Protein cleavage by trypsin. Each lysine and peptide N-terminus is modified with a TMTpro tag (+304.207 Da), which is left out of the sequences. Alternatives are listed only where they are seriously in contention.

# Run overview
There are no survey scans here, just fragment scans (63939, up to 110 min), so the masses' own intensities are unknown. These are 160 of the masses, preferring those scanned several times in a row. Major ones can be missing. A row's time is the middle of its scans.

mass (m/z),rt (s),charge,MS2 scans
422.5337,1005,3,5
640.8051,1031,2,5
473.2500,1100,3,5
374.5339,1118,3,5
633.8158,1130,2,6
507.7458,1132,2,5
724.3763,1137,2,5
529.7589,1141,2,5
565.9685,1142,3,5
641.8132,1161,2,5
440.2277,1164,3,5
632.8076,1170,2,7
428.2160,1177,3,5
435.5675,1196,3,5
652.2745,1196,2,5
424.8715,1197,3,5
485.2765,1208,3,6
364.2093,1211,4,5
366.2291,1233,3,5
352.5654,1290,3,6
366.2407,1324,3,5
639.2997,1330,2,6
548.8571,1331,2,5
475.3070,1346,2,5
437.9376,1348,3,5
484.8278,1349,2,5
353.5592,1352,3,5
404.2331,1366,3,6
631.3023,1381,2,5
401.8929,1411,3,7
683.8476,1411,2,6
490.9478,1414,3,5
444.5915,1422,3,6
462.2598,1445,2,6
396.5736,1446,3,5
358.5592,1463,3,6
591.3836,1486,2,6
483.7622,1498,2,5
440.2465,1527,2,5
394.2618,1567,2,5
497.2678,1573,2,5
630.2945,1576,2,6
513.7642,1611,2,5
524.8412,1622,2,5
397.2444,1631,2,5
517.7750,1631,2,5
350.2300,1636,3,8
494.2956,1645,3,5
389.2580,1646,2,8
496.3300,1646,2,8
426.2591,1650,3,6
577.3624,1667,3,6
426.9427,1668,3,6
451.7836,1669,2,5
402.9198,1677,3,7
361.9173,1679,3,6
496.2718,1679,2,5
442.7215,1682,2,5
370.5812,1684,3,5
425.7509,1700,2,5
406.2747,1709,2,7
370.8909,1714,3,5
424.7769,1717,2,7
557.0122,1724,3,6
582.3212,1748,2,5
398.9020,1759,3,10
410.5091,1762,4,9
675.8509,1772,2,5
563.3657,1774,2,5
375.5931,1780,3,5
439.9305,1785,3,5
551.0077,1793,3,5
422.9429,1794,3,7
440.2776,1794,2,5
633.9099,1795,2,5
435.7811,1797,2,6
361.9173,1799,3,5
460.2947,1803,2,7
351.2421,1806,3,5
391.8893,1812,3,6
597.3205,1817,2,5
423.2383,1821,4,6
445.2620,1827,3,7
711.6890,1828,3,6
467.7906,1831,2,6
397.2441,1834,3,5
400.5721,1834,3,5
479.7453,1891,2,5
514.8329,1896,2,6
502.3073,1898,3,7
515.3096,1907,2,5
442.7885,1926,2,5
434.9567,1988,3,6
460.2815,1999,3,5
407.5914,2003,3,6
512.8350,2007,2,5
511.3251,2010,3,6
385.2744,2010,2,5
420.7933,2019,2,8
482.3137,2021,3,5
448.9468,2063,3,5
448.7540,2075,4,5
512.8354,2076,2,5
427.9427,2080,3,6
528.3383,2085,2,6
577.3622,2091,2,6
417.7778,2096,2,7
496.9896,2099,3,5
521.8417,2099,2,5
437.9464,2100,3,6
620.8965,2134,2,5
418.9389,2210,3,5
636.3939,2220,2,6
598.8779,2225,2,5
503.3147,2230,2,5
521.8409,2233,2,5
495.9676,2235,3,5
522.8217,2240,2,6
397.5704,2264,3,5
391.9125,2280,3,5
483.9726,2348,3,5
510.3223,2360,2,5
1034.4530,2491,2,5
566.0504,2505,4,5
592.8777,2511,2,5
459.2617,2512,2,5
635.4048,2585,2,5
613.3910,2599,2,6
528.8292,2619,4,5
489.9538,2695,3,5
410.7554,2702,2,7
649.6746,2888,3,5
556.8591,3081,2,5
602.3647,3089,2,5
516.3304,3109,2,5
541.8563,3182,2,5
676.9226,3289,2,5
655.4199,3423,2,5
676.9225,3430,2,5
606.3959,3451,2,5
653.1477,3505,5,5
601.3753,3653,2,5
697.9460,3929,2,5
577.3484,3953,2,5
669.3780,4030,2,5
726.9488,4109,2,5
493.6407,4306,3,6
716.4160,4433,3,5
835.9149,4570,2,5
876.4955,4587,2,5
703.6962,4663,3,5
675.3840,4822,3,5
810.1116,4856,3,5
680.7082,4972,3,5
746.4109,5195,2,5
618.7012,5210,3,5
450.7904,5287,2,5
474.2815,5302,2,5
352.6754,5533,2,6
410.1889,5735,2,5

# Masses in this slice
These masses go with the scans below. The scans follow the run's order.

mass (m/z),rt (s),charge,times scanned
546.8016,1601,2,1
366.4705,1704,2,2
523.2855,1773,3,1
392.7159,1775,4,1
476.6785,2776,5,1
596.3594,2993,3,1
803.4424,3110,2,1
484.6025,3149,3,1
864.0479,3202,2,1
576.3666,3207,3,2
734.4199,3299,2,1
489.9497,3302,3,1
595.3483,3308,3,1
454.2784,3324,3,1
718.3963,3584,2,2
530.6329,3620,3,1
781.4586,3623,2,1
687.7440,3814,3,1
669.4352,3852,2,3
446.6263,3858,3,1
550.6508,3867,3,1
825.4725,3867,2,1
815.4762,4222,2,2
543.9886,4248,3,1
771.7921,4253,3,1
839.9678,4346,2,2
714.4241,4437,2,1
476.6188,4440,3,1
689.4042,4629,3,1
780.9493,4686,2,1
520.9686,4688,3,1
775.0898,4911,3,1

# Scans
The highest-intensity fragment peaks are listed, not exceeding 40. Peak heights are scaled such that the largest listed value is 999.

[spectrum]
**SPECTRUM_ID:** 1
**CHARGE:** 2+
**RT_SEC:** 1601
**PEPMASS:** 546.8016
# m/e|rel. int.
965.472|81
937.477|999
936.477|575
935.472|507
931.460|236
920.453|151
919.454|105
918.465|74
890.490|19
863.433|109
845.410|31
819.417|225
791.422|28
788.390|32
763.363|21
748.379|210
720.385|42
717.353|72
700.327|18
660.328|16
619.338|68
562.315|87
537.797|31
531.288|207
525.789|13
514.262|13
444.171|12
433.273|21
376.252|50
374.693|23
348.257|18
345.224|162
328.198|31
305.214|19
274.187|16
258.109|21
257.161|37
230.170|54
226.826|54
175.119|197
Candidates, best first:
  AGEGEAVR [high, 99%]
Fragment ions:
175.119: y(1)
274.187: y(2)
345.224: y(3)
531.288: y(5)
660.328: y(6)
717.353: y(7)
376.252: b(1)
433.273: b(2)
562.315: b(3)
619.338: b(4)
748.379: b(5)
819.417: b(6)
257.161: y(2)-NH3
328.198: y(3)-NH3
514.262: y(5)-NH3
700.327: y(7)-NH3
348.257: a(1)
720.385: a(5)
791.422: a(6)
537.797: prec-H2O(2+)
258.109: internal-GEA
305.214: intact tag

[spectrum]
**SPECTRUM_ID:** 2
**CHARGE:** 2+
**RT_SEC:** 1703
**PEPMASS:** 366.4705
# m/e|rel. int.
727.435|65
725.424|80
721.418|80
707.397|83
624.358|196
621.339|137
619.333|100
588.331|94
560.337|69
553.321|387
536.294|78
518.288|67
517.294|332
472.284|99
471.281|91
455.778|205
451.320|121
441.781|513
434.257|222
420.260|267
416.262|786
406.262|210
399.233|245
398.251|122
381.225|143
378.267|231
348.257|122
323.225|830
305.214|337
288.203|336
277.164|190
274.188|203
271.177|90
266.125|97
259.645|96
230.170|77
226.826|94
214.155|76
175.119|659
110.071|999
Candidates, best first: unidentified

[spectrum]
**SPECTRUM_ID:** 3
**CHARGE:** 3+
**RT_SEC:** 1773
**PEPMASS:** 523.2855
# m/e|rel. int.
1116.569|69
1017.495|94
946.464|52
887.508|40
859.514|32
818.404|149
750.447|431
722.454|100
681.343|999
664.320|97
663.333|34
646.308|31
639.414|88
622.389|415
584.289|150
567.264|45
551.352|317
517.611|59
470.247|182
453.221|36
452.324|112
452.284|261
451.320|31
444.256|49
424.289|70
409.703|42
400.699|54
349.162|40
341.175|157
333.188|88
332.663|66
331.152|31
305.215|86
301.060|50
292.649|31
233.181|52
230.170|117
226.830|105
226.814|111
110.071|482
Candidates, best first:
  FVAQHPNHTGR [high, 99%]
Fragment ions:
333.188: y(3)
470.247: y(4)
584.289: y(5)
292.649: y(5)(2+)
681.343: y(6)
341.175: y(6)(2+)
818.404: y(7)
409.703: y(7)(2+)
946.464: y(8)
1017.495: y(9)
1116.569: y(10)
452.284: b(1)
551.352: b(2)
622.389: b(3)
750.447: b(4)
887.508: b(5)
444.256: b(5)(2+)
453.221: y(4)-NH3
567.264: y(5)-NH3
663.333: y(6)-H2O
664.320: y(6)-NH3
332.663: y(6)-NH3(2+)
400.699: y(7)-H2O(2+)
424.289: a(1)
722.454: a(4)
859.514: a(5)
517.611: prec-NH3(3+)
349.162: internal-HPN
110.071: imm(H)
305.215: intact tag

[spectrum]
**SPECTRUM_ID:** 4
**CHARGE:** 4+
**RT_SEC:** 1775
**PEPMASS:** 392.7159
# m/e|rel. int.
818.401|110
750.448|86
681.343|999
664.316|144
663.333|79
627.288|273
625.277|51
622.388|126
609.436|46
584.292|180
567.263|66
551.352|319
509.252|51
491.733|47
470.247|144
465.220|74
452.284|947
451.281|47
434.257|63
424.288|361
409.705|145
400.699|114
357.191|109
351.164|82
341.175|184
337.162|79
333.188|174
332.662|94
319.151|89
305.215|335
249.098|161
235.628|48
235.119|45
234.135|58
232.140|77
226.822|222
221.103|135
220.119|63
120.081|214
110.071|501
The same neutral mass as scan 3, at another charge and at about the same time. Shared peaks include scan 3's b(4), y(3), y(4), y(5), y(6), y(6)(2+), y(7) and y(7)(2+).
Candidates, best first:
  FVAQHPNHTGR [high, 99%]
Fragment ions:
232.140: y(2)
333.188: y(3)
470.247: y(4)
235.628: y(4)(2+)
584.292: y(5)
681.343: y(6)
341.175: y(6)(2+)
818.401: y(7)
409.705: y(7)(2+)
509.252: y(9)(2+)
452.284: b(1)
551.352: b(2)
622.388: b(3)
750.448: b(4)
567.263: y(5)-NH3
663.333: y(6)-H2O
664.316: y(6)-NH3
332.662: y(6)-NH3(2+)
400.699: y(7)-H2O(2+)
465.220: y(8)-NH3(2+)
424.288: a(1)
235.119: internal-HP
337.162: internal-AQH
110.071: imm(H)
120.081: imm(F)
305.215: intact tag

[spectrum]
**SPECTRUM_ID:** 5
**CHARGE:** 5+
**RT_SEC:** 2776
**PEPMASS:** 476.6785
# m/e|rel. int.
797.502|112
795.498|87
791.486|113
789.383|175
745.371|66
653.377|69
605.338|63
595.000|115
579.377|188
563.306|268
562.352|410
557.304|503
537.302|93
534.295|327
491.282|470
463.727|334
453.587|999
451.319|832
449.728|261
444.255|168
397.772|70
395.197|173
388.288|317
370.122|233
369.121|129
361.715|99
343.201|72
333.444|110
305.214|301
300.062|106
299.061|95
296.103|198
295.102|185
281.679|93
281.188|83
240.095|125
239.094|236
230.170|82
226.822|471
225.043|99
Candidates, best first:
  TMHDHKIESLQK [fairly high, 95%]
Fragment ions:
451.319: y(1)
579.377: y(2)
537.302: b(2)
789.383: b(4)
395.197: b(4)(2+)
463.727: b(5)(2+)
453.587: b(6)(3+)
491.282: b(7)(3+)
534.295: b(8)(3+)
563.306: b(9)(3+)
562.352: y(2)-NH3
281.679: y(2)-NH3(2+)
305.214: intact tag

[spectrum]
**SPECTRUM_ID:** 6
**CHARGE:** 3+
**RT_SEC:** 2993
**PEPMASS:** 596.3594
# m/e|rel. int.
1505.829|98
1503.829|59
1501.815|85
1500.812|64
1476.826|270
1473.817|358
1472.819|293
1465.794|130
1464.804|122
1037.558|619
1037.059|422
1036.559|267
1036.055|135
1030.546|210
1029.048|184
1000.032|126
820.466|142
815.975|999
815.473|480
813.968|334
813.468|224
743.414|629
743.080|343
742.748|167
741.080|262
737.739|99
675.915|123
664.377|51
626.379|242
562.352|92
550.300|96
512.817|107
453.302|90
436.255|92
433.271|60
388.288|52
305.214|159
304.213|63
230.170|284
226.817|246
Candidates, best first:
  TKEGVQVYVR [fairly high, 90%]
Fragment ions:
664.377: y(5)
820.466: y(7)
512.817: b(4)(2+)
562.352: b(5)(2+)
626.379: b(6)(2+)
675.915: b(7)(2+)
305.214: intact tag

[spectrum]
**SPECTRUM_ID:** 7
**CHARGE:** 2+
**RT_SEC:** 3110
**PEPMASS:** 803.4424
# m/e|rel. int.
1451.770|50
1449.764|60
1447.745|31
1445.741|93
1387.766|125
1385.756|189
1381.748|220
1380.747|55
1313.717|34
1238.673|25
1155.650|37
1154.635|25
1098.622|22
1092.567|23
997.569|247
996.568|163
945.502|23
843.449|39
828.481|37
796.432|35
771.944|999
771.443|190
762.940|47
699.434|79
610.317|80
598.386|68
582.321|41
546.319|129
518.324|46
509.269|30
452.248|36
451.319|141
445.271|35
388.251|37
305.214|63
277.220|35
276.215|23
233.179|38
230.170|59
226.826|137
Candidates, best first:
  M[+15.9949]GTPAETFK [high, 99%]
Fragment ions:
451.319: y(1)
598.386: y(2)
699.434: y(3)
828.481: y(4)
996.568: y(6)
1154.635: y(8)
452.248: b(1)
509.269: b(2)
610.317: b(3)
445.271: b(2)-CH4SO
546.319: b(3)-CH4SO
843.449: b(6)-CH4SO
582.321: a(3)
771.443: prec-CH4SO(2+)
305.214: intact tag

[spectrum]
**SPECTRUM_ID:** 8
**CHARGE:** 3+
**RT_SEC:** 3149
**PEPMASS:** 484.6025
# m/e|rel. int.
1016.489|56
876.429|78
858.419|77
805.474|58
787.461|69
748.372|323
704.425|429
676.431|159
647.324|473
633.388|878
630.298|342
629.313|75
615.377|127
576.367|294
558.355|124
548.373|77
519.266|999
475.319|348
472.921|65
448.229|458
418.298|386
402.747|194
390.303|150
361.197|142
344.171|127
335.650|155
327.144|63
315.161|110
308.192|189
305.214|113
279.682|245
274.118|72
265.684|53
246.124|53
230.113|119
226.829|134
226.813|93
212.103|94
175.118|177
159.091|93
Candidates, best first:
  IGTGATQASWR [high, 99%]
Fragment ions:
175.118: y(1)
361.197: y(2)
448.229: y(3)
519.266: y(4)
647.324: y(5)
748.372: y(6)
876.429: y(8)
418.298: b(1)
475.319: b(2)
576.367: b(3)
633.388: b(4)
704.425: b(5)
805.474: b(6)
344.171: y(2)-NH3
629.313: y(5)-H2O
630.298: y(5)-NH3
315.161: y(5)-H2O(2+)
858.419: y(8)-H2O
1016.489: y(10)-H2O
558.355: b(3)-H2O
615.377: b(4)-H2O
787.461: b(6)-H2O
390.303: a(1)
548.373: a(3)
676.431: a(5)
212.103: internal-TQ-H2O
230.113: internal-TQ
246.124: internal-SW-CO
274.118: internal-SW
159.091: imm(W)
305.214: intact tag

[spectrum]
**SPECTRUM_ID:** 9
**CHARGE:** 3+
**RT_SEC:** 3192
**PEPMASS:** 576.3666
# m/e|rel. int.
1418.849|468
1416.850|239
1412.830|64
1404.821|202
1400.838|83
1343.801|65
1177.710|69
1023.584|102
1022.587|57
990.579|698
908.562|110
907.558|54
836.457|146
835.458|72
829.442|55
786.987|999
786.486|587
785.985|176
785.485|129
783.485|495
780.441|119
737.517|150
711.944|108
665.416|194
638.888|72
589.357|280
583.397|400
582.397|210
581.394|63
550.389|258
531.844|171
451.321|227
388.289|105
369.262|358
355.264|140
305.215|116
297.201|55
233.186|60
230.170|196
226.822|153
Candidates, best first:
  KPLDDVK [high, 99%]
Fragment ions:
451.321: y(1)
550.389: y(2)
665.416: y(3)
780.441: y(4)
990.579: y(6)
737.517: b(1)
369.262: b(1)(2+)
531.844: b(4)(2+)
1177.710: b(5)
589.357: b(5)(2+)
638.888: b(6)(2+)
305.215: intact tag

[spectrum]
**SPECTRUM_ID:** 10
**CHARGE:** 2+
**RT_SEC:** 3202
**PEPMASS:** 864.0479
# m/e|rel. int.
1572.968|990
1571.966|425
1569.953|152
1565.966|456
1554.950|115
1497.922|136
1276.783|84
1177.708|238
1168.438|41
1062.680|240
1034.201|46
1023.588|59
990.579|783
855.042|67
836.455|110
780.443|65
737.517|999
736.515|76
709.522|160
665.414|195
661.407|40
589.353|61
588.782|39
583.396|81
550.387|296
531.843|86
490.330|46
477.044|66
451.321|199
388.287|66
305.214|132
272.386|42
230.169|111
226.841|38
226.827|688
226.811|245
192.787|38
The same neutral mass as scan 9, in a different charge state and at about the same time. Recurring here: that scan's b(4)(2+), b(5), b(5)(2+), y(1), y(2), y(3), y(4) and y(6).
Candidates, best first:
  KPLDDVK [high, 98%]
Fragment ions:
451.321: y(1)
550.387: y(2)
665.414: y(3)
780.443: y(4)
990.579: y(6)
737.517: b(1)
1062.680: b(4)
531.843: b(4)(2+)
1177.708: b(5)
589.353: b(5)(2+)
1276.783: b(6)
709.522: a(1)
855.042: prec-H2O(2+)
305.214: intact tag

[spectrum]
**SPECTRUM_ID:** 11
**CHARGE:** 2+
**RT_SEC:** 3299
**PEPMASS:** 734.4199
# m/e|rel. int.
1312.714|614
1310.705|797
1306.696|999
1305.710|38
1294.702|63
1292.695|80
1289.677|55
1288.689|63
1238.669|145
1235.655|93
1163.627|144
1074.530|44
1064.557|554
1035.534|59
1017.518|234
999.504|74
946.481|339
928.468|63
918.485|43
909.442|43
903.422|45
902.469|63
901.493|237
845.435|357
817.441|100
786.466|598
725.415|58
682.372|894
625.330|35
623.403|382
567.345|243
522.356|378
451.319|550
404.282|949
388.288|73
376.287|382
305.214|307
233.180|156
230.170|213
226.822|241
Candidates, best first:
  VYDYTAK [high, 99%]
Fragment ions:
451.319: y(1)
522.356: y(2)
623.403: y(3)
786.466: y(4)
901.493: y(5)
1064.557: y(6)
404.282: b(1)
567.345: b(2)
682.372: b(3)
845.435: b(4)
946.481: b(5)
1017.518: b(6)
928.468: b(5)-H2O
999.504: b(6)-H2O
376.287: a(1)
817.441: a(4)
918.485: a(5)
725.415: prec-H2O(2+)
305.214: intact tag

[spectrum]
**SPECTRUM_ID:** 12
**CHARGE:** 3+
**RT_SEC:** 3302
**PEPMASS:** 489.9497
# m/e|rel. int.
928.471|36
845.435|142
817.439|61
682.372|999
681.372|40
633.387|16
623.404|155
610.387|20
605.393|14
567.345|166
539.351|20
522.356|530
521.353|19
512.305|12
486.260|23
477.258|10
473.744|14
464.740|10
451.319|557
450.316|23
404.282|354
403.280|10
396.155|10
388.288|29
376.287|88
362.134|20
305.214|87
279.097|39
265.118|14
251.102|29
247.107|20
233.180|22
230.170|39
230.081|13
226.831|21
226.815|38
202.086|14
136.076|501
The same neutral mass as scan 11, in a different charge state and at about the same time. Shared peaks include that scan's b(1), b(2), b(3), b(4), y(1), y(2) and y(3).
Candidates, best first:
  VYDYTAK [high, 99%]
Fragment ions:
451.319: y(1)
522.356: y(2)
623.404: y(3)
404.282: b(1)
567.345: b(2)
682.372: b(3)
845.435: b(4)
605.393: y(3)-H2O
928.471: b(5)-H2O
376.287: a(1)
539.351: a(2)
817.439: a(4)
247.107: internal-YT-H2O
251.102: internal-YD-CO
265.118: internal-YT
279.097: internal-YD
136.076: imm(Y)
305.214: intact tag

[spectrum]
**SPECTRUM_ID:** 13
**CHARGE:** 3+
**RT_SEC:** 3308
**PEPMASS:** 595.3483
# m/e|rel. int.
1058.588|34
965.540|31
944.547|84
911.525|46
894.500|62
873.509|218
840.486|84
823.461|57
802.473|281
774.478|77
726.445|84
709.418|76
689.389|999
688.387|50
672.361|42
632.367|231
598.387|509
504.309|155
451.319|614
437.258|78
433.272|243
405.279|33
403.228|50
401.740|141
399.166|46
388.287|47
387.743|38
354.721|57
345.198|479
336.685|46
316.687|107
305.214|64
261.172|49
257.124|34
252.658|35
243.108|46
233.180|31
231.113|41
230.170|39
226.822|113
Candidates, best first:
  QAQGLAANQFK [high, 99%]
Fragment ions:
451.319: y(1)
598.387: y(2)
726.445: y(3)
840.486: y(4)
911.525: y(5)
433.272: b(1)
504.309: b(2)
632.367: b(3)
689.389: b(4)
802.473: b(5)
873.509: b(6)
944.547: b(7)
1058.588: b(8)
709.418: y(3)-NH3
823.461: y(4)-NH3
894.500: y(5)-NH3
965.540: y(6)-NH3
672.361: b(4)-NH3
405.279: a(1)
774.478: a(5)
243.108: internal-NQ
257.124: internal-AQG
305.214: intact tag

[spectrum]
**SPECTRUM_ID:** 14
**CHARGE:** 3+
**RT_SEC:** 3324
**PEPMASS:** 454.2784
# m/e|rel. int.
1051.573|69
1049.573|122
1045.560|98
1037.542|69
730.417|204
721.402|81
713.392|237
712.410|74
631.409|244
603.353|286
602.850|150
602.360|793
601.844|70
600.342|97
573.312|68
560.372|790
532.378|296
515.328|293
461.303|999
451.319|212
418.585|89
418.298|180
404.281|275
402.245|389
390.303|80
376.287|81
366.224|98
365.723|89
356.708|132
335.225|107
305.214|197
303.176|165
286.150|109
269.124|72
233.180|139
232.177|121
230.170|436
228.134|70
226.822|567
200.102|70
Candidates, best first:
  VGVAQSIVQR [high, 99%]
Fragment ions:
303.176: y(2)
402.245: y(3)
515.328: y(4)
602.360: y(5)
730.417: y(6)
404.281: b(1)
461.303: b(2)
560.372: b(3)
631.409: b(4)
286.150: y(2)-NH3
712.410: y(6)-H2O
713.392: y(6)-NH3
356.708: y(6)-H2O(2+)
376.287: a(1)
532.378: a(3)
200.102: internal-AQ
228.134: internal-VQ
305.214: intact tag

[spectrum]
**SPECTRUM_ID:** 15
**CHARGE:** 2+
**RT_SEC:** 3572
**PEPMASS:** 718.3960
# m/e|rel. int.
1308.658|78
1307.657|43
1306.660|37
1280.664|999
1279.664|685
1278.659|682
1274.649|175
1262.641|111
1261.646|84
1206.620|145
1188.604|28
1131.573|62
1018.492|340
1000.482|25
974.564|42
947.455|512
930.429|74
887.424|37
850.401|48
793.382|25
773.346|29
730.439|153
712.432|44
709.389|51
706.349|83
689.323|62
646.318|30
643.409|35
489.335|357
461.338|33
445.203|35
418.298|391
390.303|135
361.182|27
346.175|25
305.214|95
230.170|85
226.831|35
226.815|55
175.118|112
Candidates, best first:
  LAPGSPFTGER [high, 99%]
Fragment ions:
175.118: y(1)
361.182: y(3)
706.349: y(6)
793.382: y(7)
850.401: y(8)
947.455: y(9)
1018.492: y(10)
418.298: b(1)
489.335: b(2)
643.409: b(4)
730.439: b(5)
974.564: b(7)
445.203: y(4)-NH3
689.323: y(6)-NH3
930.429: y(9)-NH3
1000.482: y(10)-H2O
712.432: b(5)-H2O
390.303: a(1)
461.338: a(2)
709.389: prec-H2O(2+)
346.175: internal-PFT
305.214: intact tag

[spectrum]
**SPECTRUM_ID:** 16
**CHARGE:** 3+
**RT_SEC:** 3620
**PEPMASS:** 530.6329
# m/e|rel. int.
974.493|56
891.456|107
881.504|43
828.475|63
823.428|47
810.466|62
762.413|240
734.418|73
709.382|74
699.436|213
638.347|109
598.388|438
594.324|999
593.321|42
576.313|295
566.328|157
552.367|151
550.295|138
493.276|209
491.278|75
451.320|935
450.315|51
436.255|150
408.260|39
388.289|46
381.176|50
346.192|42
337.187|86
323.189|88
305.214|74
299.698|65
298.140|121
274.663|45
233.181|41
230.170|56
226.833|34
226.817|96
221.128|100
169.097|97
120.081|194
Relative to scan 7, the neutral mass is about 15.99 Da lighter. Recurring here: that scan's y(1), y(2), y(3) and y(4). Shifted by that mass: that scan's b(1) to 436.255, b(2) to 493.276, b(3) to 594.324.
Candidates, best first:
  MGTPAETFK [high, 99%]
Fragment ions:
451.320: y(1)
598.388: y(2)
299.698: y(2)(2+)
699.436: y(3)
828.475: y(4)
436.255: b(1)
493.276: b(2)
594.324: b(3)
762.413: b(5)
891.456: b(6)
810.466: y(4)-H2O
881.504: y(5)-H2O
576.313: b(3)-H2O
974.493: b(7)-H2O
408.260: a(1)
566.328: a(3)
734.418: a(5)
169.097: internal-PA
298.140: internal-PAE
120.081: imm(F)
305.214: intact tag

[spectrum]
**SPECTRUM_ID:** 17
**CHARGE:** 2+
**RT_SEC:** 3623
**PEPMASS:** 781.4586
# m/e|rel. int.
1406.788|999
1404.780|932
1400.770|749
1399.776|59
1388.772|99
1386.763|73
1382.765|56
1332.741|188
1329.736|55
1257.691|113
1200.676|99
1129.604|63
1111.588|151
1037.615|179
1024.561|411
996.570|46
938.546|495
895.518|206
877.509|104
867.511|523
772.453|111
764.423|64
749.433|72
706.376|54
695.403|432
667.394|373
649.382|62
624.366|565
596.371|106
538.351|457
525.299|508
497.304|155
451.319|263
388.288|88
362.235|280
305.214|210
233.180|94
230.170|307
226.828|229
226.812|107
Candidates, best first:
  GYVASLESK [high, 99%]
Fragment ions:
451.319: y(1)
538.351: y(2)
667.394: y(3)
867.511: y(5)
938.546: y(6)
1037.615: y(7)
1200.676: y(8)
362.235: b(1)
525.299: b(2)
624.366: b(3)
695.403: b(4)
895.518: b(6)
1024.561: b(7)
1111.588: b(8)
649.382: y(3)-H2O
764.423: b(5)-H2O
877.509: b(6)-H2O
497.304: a(2)
596.371: a(3)
996.570: a(7)
772.453: prec-H2O(2+)
305.214: intact tag

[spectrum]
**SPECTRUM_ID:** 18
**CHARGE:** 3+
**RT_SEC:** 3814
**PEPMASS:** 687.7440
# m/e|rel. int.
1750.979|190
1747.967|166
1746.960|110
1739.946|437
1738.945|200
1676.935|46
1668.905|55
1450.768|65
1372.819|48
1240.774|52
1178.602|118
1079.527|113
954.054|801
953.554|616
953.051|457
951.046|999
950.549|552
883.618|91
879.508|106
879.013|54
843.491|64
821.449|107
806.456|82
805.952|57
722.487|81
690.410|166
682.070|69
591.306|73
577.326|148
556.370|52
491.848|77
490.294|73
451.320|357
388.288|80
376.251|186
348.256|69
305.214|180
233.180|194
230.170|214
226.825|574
Candidates, best first:
  ANSLMEEVKK [high, 99%]
Fragment ions:
451.320: y(1)
883.618: y(2)
491.848: y(3)(2+)
556.370: y(4)(2+)
1240.774: y(5)
843.491: y(9)(2+)
376.251: b(1)
490.294: b(2)
577.326: b(3)
690.410: b(4)
821.449: b(5)
1079.527: b(7)
1178.602: b(8)
805.952: b(9)(2+)
348.256: a(1)
682.070: prec-NH3(3+)
305.214: intact tag
806.456: b(9)(2+) iso1

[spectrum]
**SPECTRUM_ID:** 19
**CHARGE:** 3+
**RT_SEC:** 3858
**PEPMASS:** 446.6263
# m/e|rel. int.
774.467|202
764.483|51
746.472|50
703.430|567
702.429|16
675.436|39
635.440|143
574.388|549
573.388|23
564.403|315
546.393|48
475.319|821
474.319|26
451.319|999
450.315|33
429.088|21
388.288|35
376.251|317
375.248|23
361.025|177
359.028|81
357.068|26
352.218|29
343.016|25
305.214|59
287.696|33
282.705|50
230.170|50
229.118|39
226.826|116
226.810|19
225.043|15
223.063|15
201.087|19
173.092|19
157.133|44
Candidates, best first:
  AVVEALK [high, 99%]
Fragment ions:
451.319: y(1)
564.403: y(2)
282.705: y(2)(2+)
635.440: y(3)
764.483: y(4)
376.251: b(1)
475.319: b(2)
574.388: b(3)
703.430: b(4)
774.467: b(5)
746.472: y(4)-H2O
546.393: a(3)
675.436: a(4)
173.092: internal-EA-CO
201.087: internal-EA
229.118: internal-VE
305.214: intact tag

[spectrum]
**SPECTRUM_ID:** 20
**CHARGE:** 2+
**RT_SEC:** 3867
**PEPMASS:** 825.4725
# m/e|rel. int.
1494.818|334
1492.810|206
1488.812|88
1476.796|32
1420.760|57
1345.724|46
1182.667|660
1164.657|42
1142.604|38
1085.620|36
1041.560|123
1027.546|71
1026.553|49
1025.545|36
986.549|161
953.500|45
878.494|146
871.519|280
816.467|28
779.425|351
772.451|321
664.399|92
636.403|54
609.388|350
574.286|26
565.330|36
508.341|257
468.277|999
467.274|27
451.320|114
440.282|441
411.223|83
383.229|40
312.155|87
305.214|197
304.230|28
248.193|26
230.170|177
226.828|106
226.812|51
Candidates, best first:
  YPVDVYTGK [high, 99%]
Fragment ions:
451.320: y(1)
508.341: y(2)
609.388: y(3)
772.451: y(4)
871.519: y(5)
986.549: y(6)
1085.620: y(7)
1182.667: y(8)
468.277: b(1)
565.330: b(2)
664.399: b(3)
779.425: b(4)
878.494: b(5)
1041.560: b(6)
1142.604: b(7)
1164.657: y(8)-H2O
440.282: a(1)
636.403: a(3)
816.467: prec-H2O(2+)
312.155: internal-PVD
411.223: internal-PVDV
574.286: internal-PVDVY
305.214: intact tag

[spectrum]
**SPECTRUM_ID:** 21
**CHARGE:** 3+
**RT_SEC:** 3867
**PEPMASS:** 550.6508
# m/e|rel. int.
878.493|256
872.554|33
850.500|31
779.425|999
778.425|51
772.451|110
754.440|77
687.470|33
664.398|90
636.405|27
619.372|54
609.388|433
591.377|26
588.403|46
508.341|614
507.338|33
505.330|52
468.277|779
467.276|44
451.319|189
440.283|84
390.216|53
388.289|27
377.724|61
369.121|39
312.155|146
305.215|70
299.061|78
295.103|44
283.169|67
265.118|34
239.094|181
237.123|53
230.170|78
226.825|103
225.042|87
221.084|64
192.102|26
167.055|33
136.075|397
Same neutral mass as scan 20, in a different charge state and at about the same time. Shared peaks include scan 20's b(1), b(3), b(4), b(5), y(1), y(2), y(3) and y(4).
Candidates, best first:
  YPVDVYTGK [high, 99%]
Fragment ions:
451.319: y(1)
508.341: y(2)
609.388: y(3)
772.451: y(4)
468.277: b(1)
664.398: b(3)
779.425: b(4)
878.493: b(5)
591.377: y(3)-H2O
754.440: y(4)-H2O
377.724: y(4)-H2O(2+)
440.283: a(1)
636.405: a(3)
850.500: a(5)
237.123: internal-YT-CO
265.118: internal-YT
312.155: internal-PVD
136.075: imm(Y)
305.215: intact tag

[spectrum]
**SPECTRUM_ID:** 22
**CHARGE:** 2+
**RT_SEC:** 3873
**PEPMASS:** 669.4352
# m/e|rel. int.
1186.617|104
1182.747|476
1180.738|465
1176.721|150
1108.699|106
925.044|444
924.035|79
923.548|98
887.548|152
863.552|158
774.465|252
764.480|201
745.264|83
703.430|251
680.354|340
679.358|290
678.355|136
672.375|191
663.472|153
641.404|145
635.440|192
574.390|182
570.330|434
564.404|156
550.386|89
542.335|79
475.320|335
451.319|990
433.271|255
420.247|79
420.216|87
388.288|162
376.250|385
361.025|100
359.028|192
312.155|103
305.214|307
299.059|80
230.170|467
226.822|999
The same neutral mass as scan 19, at another charge and at about the same time. The peaks in common include that scan's b(2), b(3), b(4), b(5), y(1), y(2), y(3) and y(4).
Candidates, best first:
  AVVEALK [high, 99%]
Fragment ions:
451.319: y(1)
564.404: y(2)
635.440: y(3)
764.480: y(4)
863.552: y(5)
376.250: b(1)
475.320: b(2)
574.390: b(3)
703.430: b(4)
774.465: b(5)
887.548: b(6)
305.214: intact tag

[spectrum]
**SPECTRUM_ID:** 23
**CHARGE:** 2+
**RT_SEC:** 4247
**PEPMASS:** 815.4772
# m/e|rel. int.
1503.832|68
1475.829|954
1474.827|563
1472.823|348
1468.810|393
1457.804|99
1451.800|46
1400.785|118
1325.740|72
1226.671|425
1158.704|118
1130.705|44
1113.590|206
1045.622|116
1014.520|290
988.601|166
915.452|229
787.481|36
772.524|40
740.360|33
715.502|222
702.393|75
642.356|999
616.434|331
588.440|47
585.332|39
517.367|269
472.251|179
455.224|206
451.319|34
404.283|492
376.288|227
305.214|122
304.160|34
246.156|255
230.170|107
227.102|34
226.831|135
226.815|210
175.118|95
Candidates, best first:
  VLVVGTDGIPEAR [high, 99%]
Fragment ions:
175.118: y(1)
246.156: y(2)
472.251: y(4)
585.332: y(5)
642.356: y(6)
915.452: y(9)
1014.520: y(10)
1113.590: y(11)
1226.671: y(12)
404.283: b(1)
517.367: b(2)
616.434: b(3)
715.502: b(4)
772.524: b(5)
988.601: b(7)
1045.622: b(8)
1158.704: b(9)
455.224: y(4)-NH3
740.360: y(7)-NH3
376.288: a(1)
588.440: a(3)
1130.705: a(9)
227.102: internal-PE
305.214: intact tag

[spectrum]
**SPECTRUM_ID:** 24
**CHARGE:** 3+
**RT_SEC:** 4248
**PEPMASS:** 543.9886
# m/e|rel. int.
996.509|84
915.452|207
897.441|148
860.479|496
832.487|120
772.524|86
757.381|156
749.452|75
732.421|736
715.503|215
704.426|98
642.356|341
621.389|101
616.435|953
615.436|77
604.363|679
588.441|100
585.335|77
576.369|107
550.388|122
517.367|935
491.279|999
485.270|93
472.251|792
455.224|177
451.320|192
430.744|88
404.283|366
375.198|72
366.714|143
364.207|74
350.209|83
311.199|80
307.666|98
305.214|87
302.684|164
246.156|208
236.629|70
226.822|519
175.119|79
The same neutral mass as scan 23, in a different charge state and at about the same time. Shared peaks include scan 23's b(4), b(5), y(1), y(2), y(4), y(5), y(6) and y(9).
Candidates, best first:
  VLVVGTDGIPEAR [high, 99%]
Fragment ions:
175.119: y(1)
246.156: y(2)
375.198: y(3)
472.251: y(4)
236.629: y(4)(2+)
585.335: y(5)
642.356: y(6)
757.381: y(7)
915.452: y(9)
404.283: b(1)
517.367: b(2)
616.435: b(3)
715.503: b(4)
772.524: b(5)
455.224: y(4)-NH3
897.441: y(9)-H2O
996.509: y(10)-H2O
588.441: a(3)
305.214: intact tag

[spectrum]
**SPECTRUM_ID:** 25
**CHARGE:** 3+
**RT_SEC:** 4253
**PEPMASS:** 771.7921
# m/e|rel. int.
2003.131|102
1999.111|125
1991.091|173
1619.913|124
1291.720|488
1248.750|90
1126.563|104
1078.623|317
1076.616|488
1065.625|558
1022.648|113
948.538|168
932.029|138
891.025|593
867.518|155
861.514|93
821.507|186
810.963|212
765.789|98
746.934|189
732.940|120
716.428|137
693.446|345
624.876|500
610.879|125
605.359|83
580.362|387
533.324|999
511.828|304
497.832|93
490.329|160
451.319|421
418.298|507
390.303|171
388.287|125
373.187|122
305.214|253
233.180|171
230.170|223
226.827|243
Candidates, best first:
  LN[+0.9840]GKPEPFQLEK [high, 99%]
Fragment ions:
451.319: y(1)
580.362: y(2)
693.446: y(3)
821.507: y(4)
1065.625: y(6)
1291.720: y(8)
891.025: y(10)(2+)
948.538: y(11)(2+)
418.298: b(1)
533.324: b(2)
1022.648: b(4)
511.828: b(4)(2+)
1248.750: b(6)
624.876: b(6)(2+)
746.934: b(8)(2+)
810.963: b(9)(2+)
932.029: b(11)(2+)
390.303: a(1)
765.789: prec-H2O(3+)
373.187: internal-PFQ
490.329: internal-GK
605.359: internal-N[+0.9840]GK
716.428: internal-GKPE
305.214: intact tag

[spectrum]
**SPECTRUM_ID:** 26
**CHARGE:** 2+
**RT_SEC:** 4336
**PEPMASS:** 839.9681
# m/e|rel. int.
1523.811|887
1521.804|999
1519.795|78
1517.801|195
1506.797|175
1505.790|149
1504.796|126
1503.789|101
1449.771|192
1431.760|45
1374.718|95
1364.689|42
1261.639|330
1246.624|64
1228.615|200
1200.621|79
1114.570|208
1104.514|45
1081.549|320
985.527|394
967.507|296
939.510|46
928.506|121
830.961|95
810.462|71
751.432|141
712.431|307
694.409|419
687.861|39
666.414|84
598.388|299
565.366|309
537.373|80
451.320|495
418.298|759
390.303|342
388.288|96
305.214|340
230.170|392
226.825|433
Candidates, best first:
  LFEGSENFK [high, 99%]
Fragment ions:
451.320: y(1)
598.388: y(2)
712.431: y(3)
928.506: y(5)
985.527: y(6)
1114.570: y(7)
1261.639: y(8)
418.298: b(1)
565.366: b(2)
694.409: b(3)
751.432: b(4)
967.507: b(6)
1081.549: b(7)
1228.615: b(8)
390.303: a(1)
537.373: a(2)
666.414: a(3)
939.510: a(6)
1200.621: a(8)
830.961: prec-H2O(2+)
305.214: intact tag

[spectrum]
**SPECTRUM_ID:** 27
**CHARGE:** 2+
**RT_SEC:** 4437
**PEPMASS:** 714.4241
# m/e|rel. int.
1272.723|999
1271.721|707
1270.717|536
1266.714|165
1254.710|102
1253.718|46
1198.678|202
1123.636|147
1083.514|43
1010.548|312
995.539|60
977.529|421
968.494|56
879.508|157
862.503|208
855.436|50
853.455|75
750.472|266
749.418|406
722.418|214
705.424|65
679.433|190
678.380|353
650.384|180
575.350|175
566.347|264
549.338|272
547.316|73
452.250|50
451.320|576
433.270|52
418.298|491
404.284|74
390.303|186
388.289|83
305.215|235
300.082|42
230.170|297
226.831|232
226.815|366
Candidates, best first:
  LMEALDK [high, 99%]
Fragment ions:
451.320: y(1)
566.347: y(2)
679.433: y(3)
750.472: y(4)
879.508: y(5)
1010.548: y(6)
418.298: b(1)
549.338: b(2)
678.380: b(3)
749.418: b(4)
862.503: b(5)
977.529: b(6)
390.303: a(1)
650.384: a(3)
705.424: prec-H2O(2+)
305.215: intact tag

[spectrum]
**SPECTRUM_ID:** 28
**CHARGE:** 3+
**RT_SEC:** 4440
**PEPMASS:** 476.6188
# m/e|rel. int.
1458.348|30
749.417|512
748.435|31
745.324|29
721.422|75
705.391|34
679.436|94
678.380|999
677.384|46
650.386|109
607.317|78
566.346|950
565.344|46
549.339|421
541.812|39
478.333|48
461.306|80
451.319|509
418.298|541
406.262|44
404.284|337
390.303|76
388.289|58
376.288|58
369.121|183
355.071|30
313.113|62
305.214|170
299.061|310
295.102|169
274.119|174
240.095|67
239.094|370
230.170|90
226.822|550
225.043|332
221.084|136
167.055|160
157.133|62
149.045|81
Same neutral mass as scan 27, in a different charge state and at about the same time. Shared peaks include that scan's b(1), b(2), b(3), b(4), y(1), y(2) and y(3).
Candidates, best first:
  LMEALDK [high, 98%]
Fragment ions:
451.319: y(1)
566.346: y(2)
679.436: y(3)
418.298: b(1)
549.339: b(2)
678.380: b(3)
749.417: b(4)
390.303: a(1)
650.386: a(3)
721.422: a(4)
305.214: intact tag

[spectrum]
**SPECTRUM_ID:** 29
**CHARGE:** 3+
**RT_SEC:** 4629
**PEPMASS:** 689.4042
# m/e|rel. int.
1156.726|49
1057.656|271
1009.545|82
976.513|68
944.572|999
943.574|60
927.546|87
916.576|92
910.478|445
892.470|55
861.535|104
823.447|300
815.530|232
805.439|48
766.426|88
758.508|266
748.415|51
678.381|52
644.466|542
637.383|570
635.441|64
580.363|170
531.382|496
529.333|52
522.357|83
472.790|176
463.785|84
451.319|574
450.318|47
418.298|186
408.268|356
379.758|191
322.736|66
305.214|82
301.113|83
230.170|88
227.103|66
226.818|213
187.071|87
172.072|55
Candidates, best first:
  LLINGELVSGEGEK [high, 99%]
Fragment ions:
451.319: y(1)
580.363: y(2)
637.383: y(3)
766.426: y(4)
823.447: y(5)
910.478: y(6)
1009.545: y(7)
418.298: b(1)
531.382: b(2)
644.466: b(3)
758.508: b(4)
815.530: b(5)
944.572: b(6)
1057.656: b(7)
1156.726: b(8)
748.415: y(4)-H2O
805.439: y(5)-H2O
892.470: y(6)-H2O
927.546: b(6)-NH3
916.576: a(6)
172.072: internal-NG
187.071: internal-GE
301.113: internal-NGE
305.214: intact tag

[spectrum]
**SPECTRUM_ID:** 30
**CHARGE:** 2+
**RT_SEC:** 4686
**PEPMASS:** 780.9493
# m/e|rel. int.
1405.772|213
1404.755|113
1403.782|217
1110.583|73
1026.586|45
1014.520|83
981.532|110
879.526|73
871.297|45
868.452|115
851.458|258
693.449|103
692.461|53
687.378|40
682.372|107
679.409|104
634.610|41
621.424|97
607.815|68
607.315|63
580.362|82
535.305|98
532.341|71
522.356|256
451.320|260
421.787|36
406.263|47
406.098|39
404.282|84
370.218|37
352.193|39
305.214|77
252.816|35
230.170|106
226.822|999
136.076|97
Candidates, best first:
  TEFWLEK [high, 99%]
Fragment ions:
451.320: y(1)
580.362: y(2)
693.449: y(3)
879.526: y(4)
1026.586: y(5)
406.263: b(1)
535.305: b(2)
682.372: b(3)
868.452: b(4)
981.532: b(5)
1110.583: b(6)
305.214: intact tag

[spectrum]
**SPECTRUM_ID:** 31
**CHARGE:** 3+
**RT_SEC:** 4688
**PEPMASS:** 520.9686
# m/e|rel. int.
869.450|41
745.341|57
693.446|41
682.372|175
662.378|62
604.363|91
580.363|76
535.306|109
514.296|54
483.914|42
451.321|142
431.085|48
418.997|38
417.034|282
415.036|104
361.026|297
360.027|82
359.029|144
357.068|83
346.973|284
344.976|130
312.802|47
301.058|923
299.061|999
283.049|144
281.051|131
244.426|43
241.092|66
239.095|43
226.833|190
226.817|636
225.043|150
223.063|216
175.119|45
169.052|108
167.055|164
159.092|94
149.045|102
The same neutral mass as scan 30, at another charge and at about the same time. Recurring here: that scan's b(2), b(3), y(1), y(2) and y(3).
Candidates, best first:
  TEFWLEK [fairly high, 90%]
Fragment ions:
451.321: y(1)
580.363: y(2)
693.446: y(3)
535.306: b(2)
682.372: b(3)
159.092: imm(W)

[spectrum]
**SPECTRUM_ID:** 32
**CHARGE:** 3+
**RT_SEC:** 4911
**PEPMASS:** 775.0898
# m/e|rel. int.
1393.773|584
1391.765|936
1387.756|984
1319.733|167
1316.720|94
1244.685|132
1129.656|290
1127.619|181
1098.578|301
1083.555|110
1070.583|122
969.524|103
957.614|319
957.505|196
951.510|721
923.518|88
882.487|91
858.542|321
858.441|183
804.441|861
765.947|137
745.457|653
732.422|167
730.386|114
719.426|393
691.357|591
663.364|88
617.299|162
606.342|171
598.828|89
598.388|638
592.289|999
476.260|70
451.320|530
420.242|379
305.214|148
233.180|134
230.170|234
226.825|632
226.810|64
Candidates, best first:
  TAELYSNLGIVQLAQNER [high, 99%]
Fragment ions:
617.299: y(5)
730.386: y(6)
858.441: y(7)
957.505: y(8)
1070.583: y(9)
1127.619: y(10)
606.342: b(3)
719.426: b(4)
882.487: b(5)
969.524: b(6)
1083.555: b(7)
951.510: b(6)-H2O
305.214: intact tag
Probably mixed in: DGDVLFFK, 2+, precursor 774.95. Ions: y(1) 451.320, b(3) 592.289, y(2) 598.388, b(4) 691.357, y(3) 745.457, b(5) 804.441, y(4) 858.542, b(7) 1098.578, y(7) 1129.656

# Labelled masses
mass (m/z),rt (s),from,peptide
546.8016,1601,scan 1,AGEGEAVR
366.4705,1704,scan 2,unlabelled
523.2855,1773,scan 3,FVAQHPNHTGR
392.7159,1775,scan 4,FVAQHPNHTGR
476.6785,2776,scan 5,TMHDHKIESLQK
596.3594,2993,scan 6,TKEGVQVYVR
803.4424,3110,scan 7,M[+15.9949]GTPAETFK
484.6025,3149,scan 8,IGTGATQASWR
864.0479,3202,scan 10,KPLDDVK
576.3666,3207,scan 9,KPLDDVK
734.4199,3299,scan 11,VYDYTAK
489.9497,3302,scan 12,VYDYTAK
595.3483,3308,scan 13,QAQGLAANQFK
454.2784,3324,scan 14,VGVAQSIVQR
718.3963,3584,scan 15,LAPGSPFTGER
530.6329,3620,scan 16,MGTPAETFK
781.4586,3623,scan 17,GYVASLESK
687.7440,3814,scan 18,ANSLMEEVKK
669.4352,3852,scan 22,AVVEALK
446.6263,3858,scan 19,AVVEALK
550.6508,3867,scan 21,YPVDVYTGK
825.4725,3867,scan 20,YPVDVYTGK
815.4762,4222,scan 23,VLVVGTDGIPEAR
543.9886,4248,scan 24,VLVVGTDGIPEAR
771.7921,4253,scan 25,LN[+0.9840]GKPEPFQLEK
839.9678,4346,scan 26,LFEGSENFK
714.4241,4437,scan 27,LMEALDK
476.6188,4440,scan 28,LMEALDK
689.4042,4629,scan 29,LLINGELVSGEGEK
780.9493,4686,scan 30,TEFWLEK
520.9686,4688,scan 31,TEFWLEK
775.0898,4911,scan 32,TAELYSNLGIVQLAQNER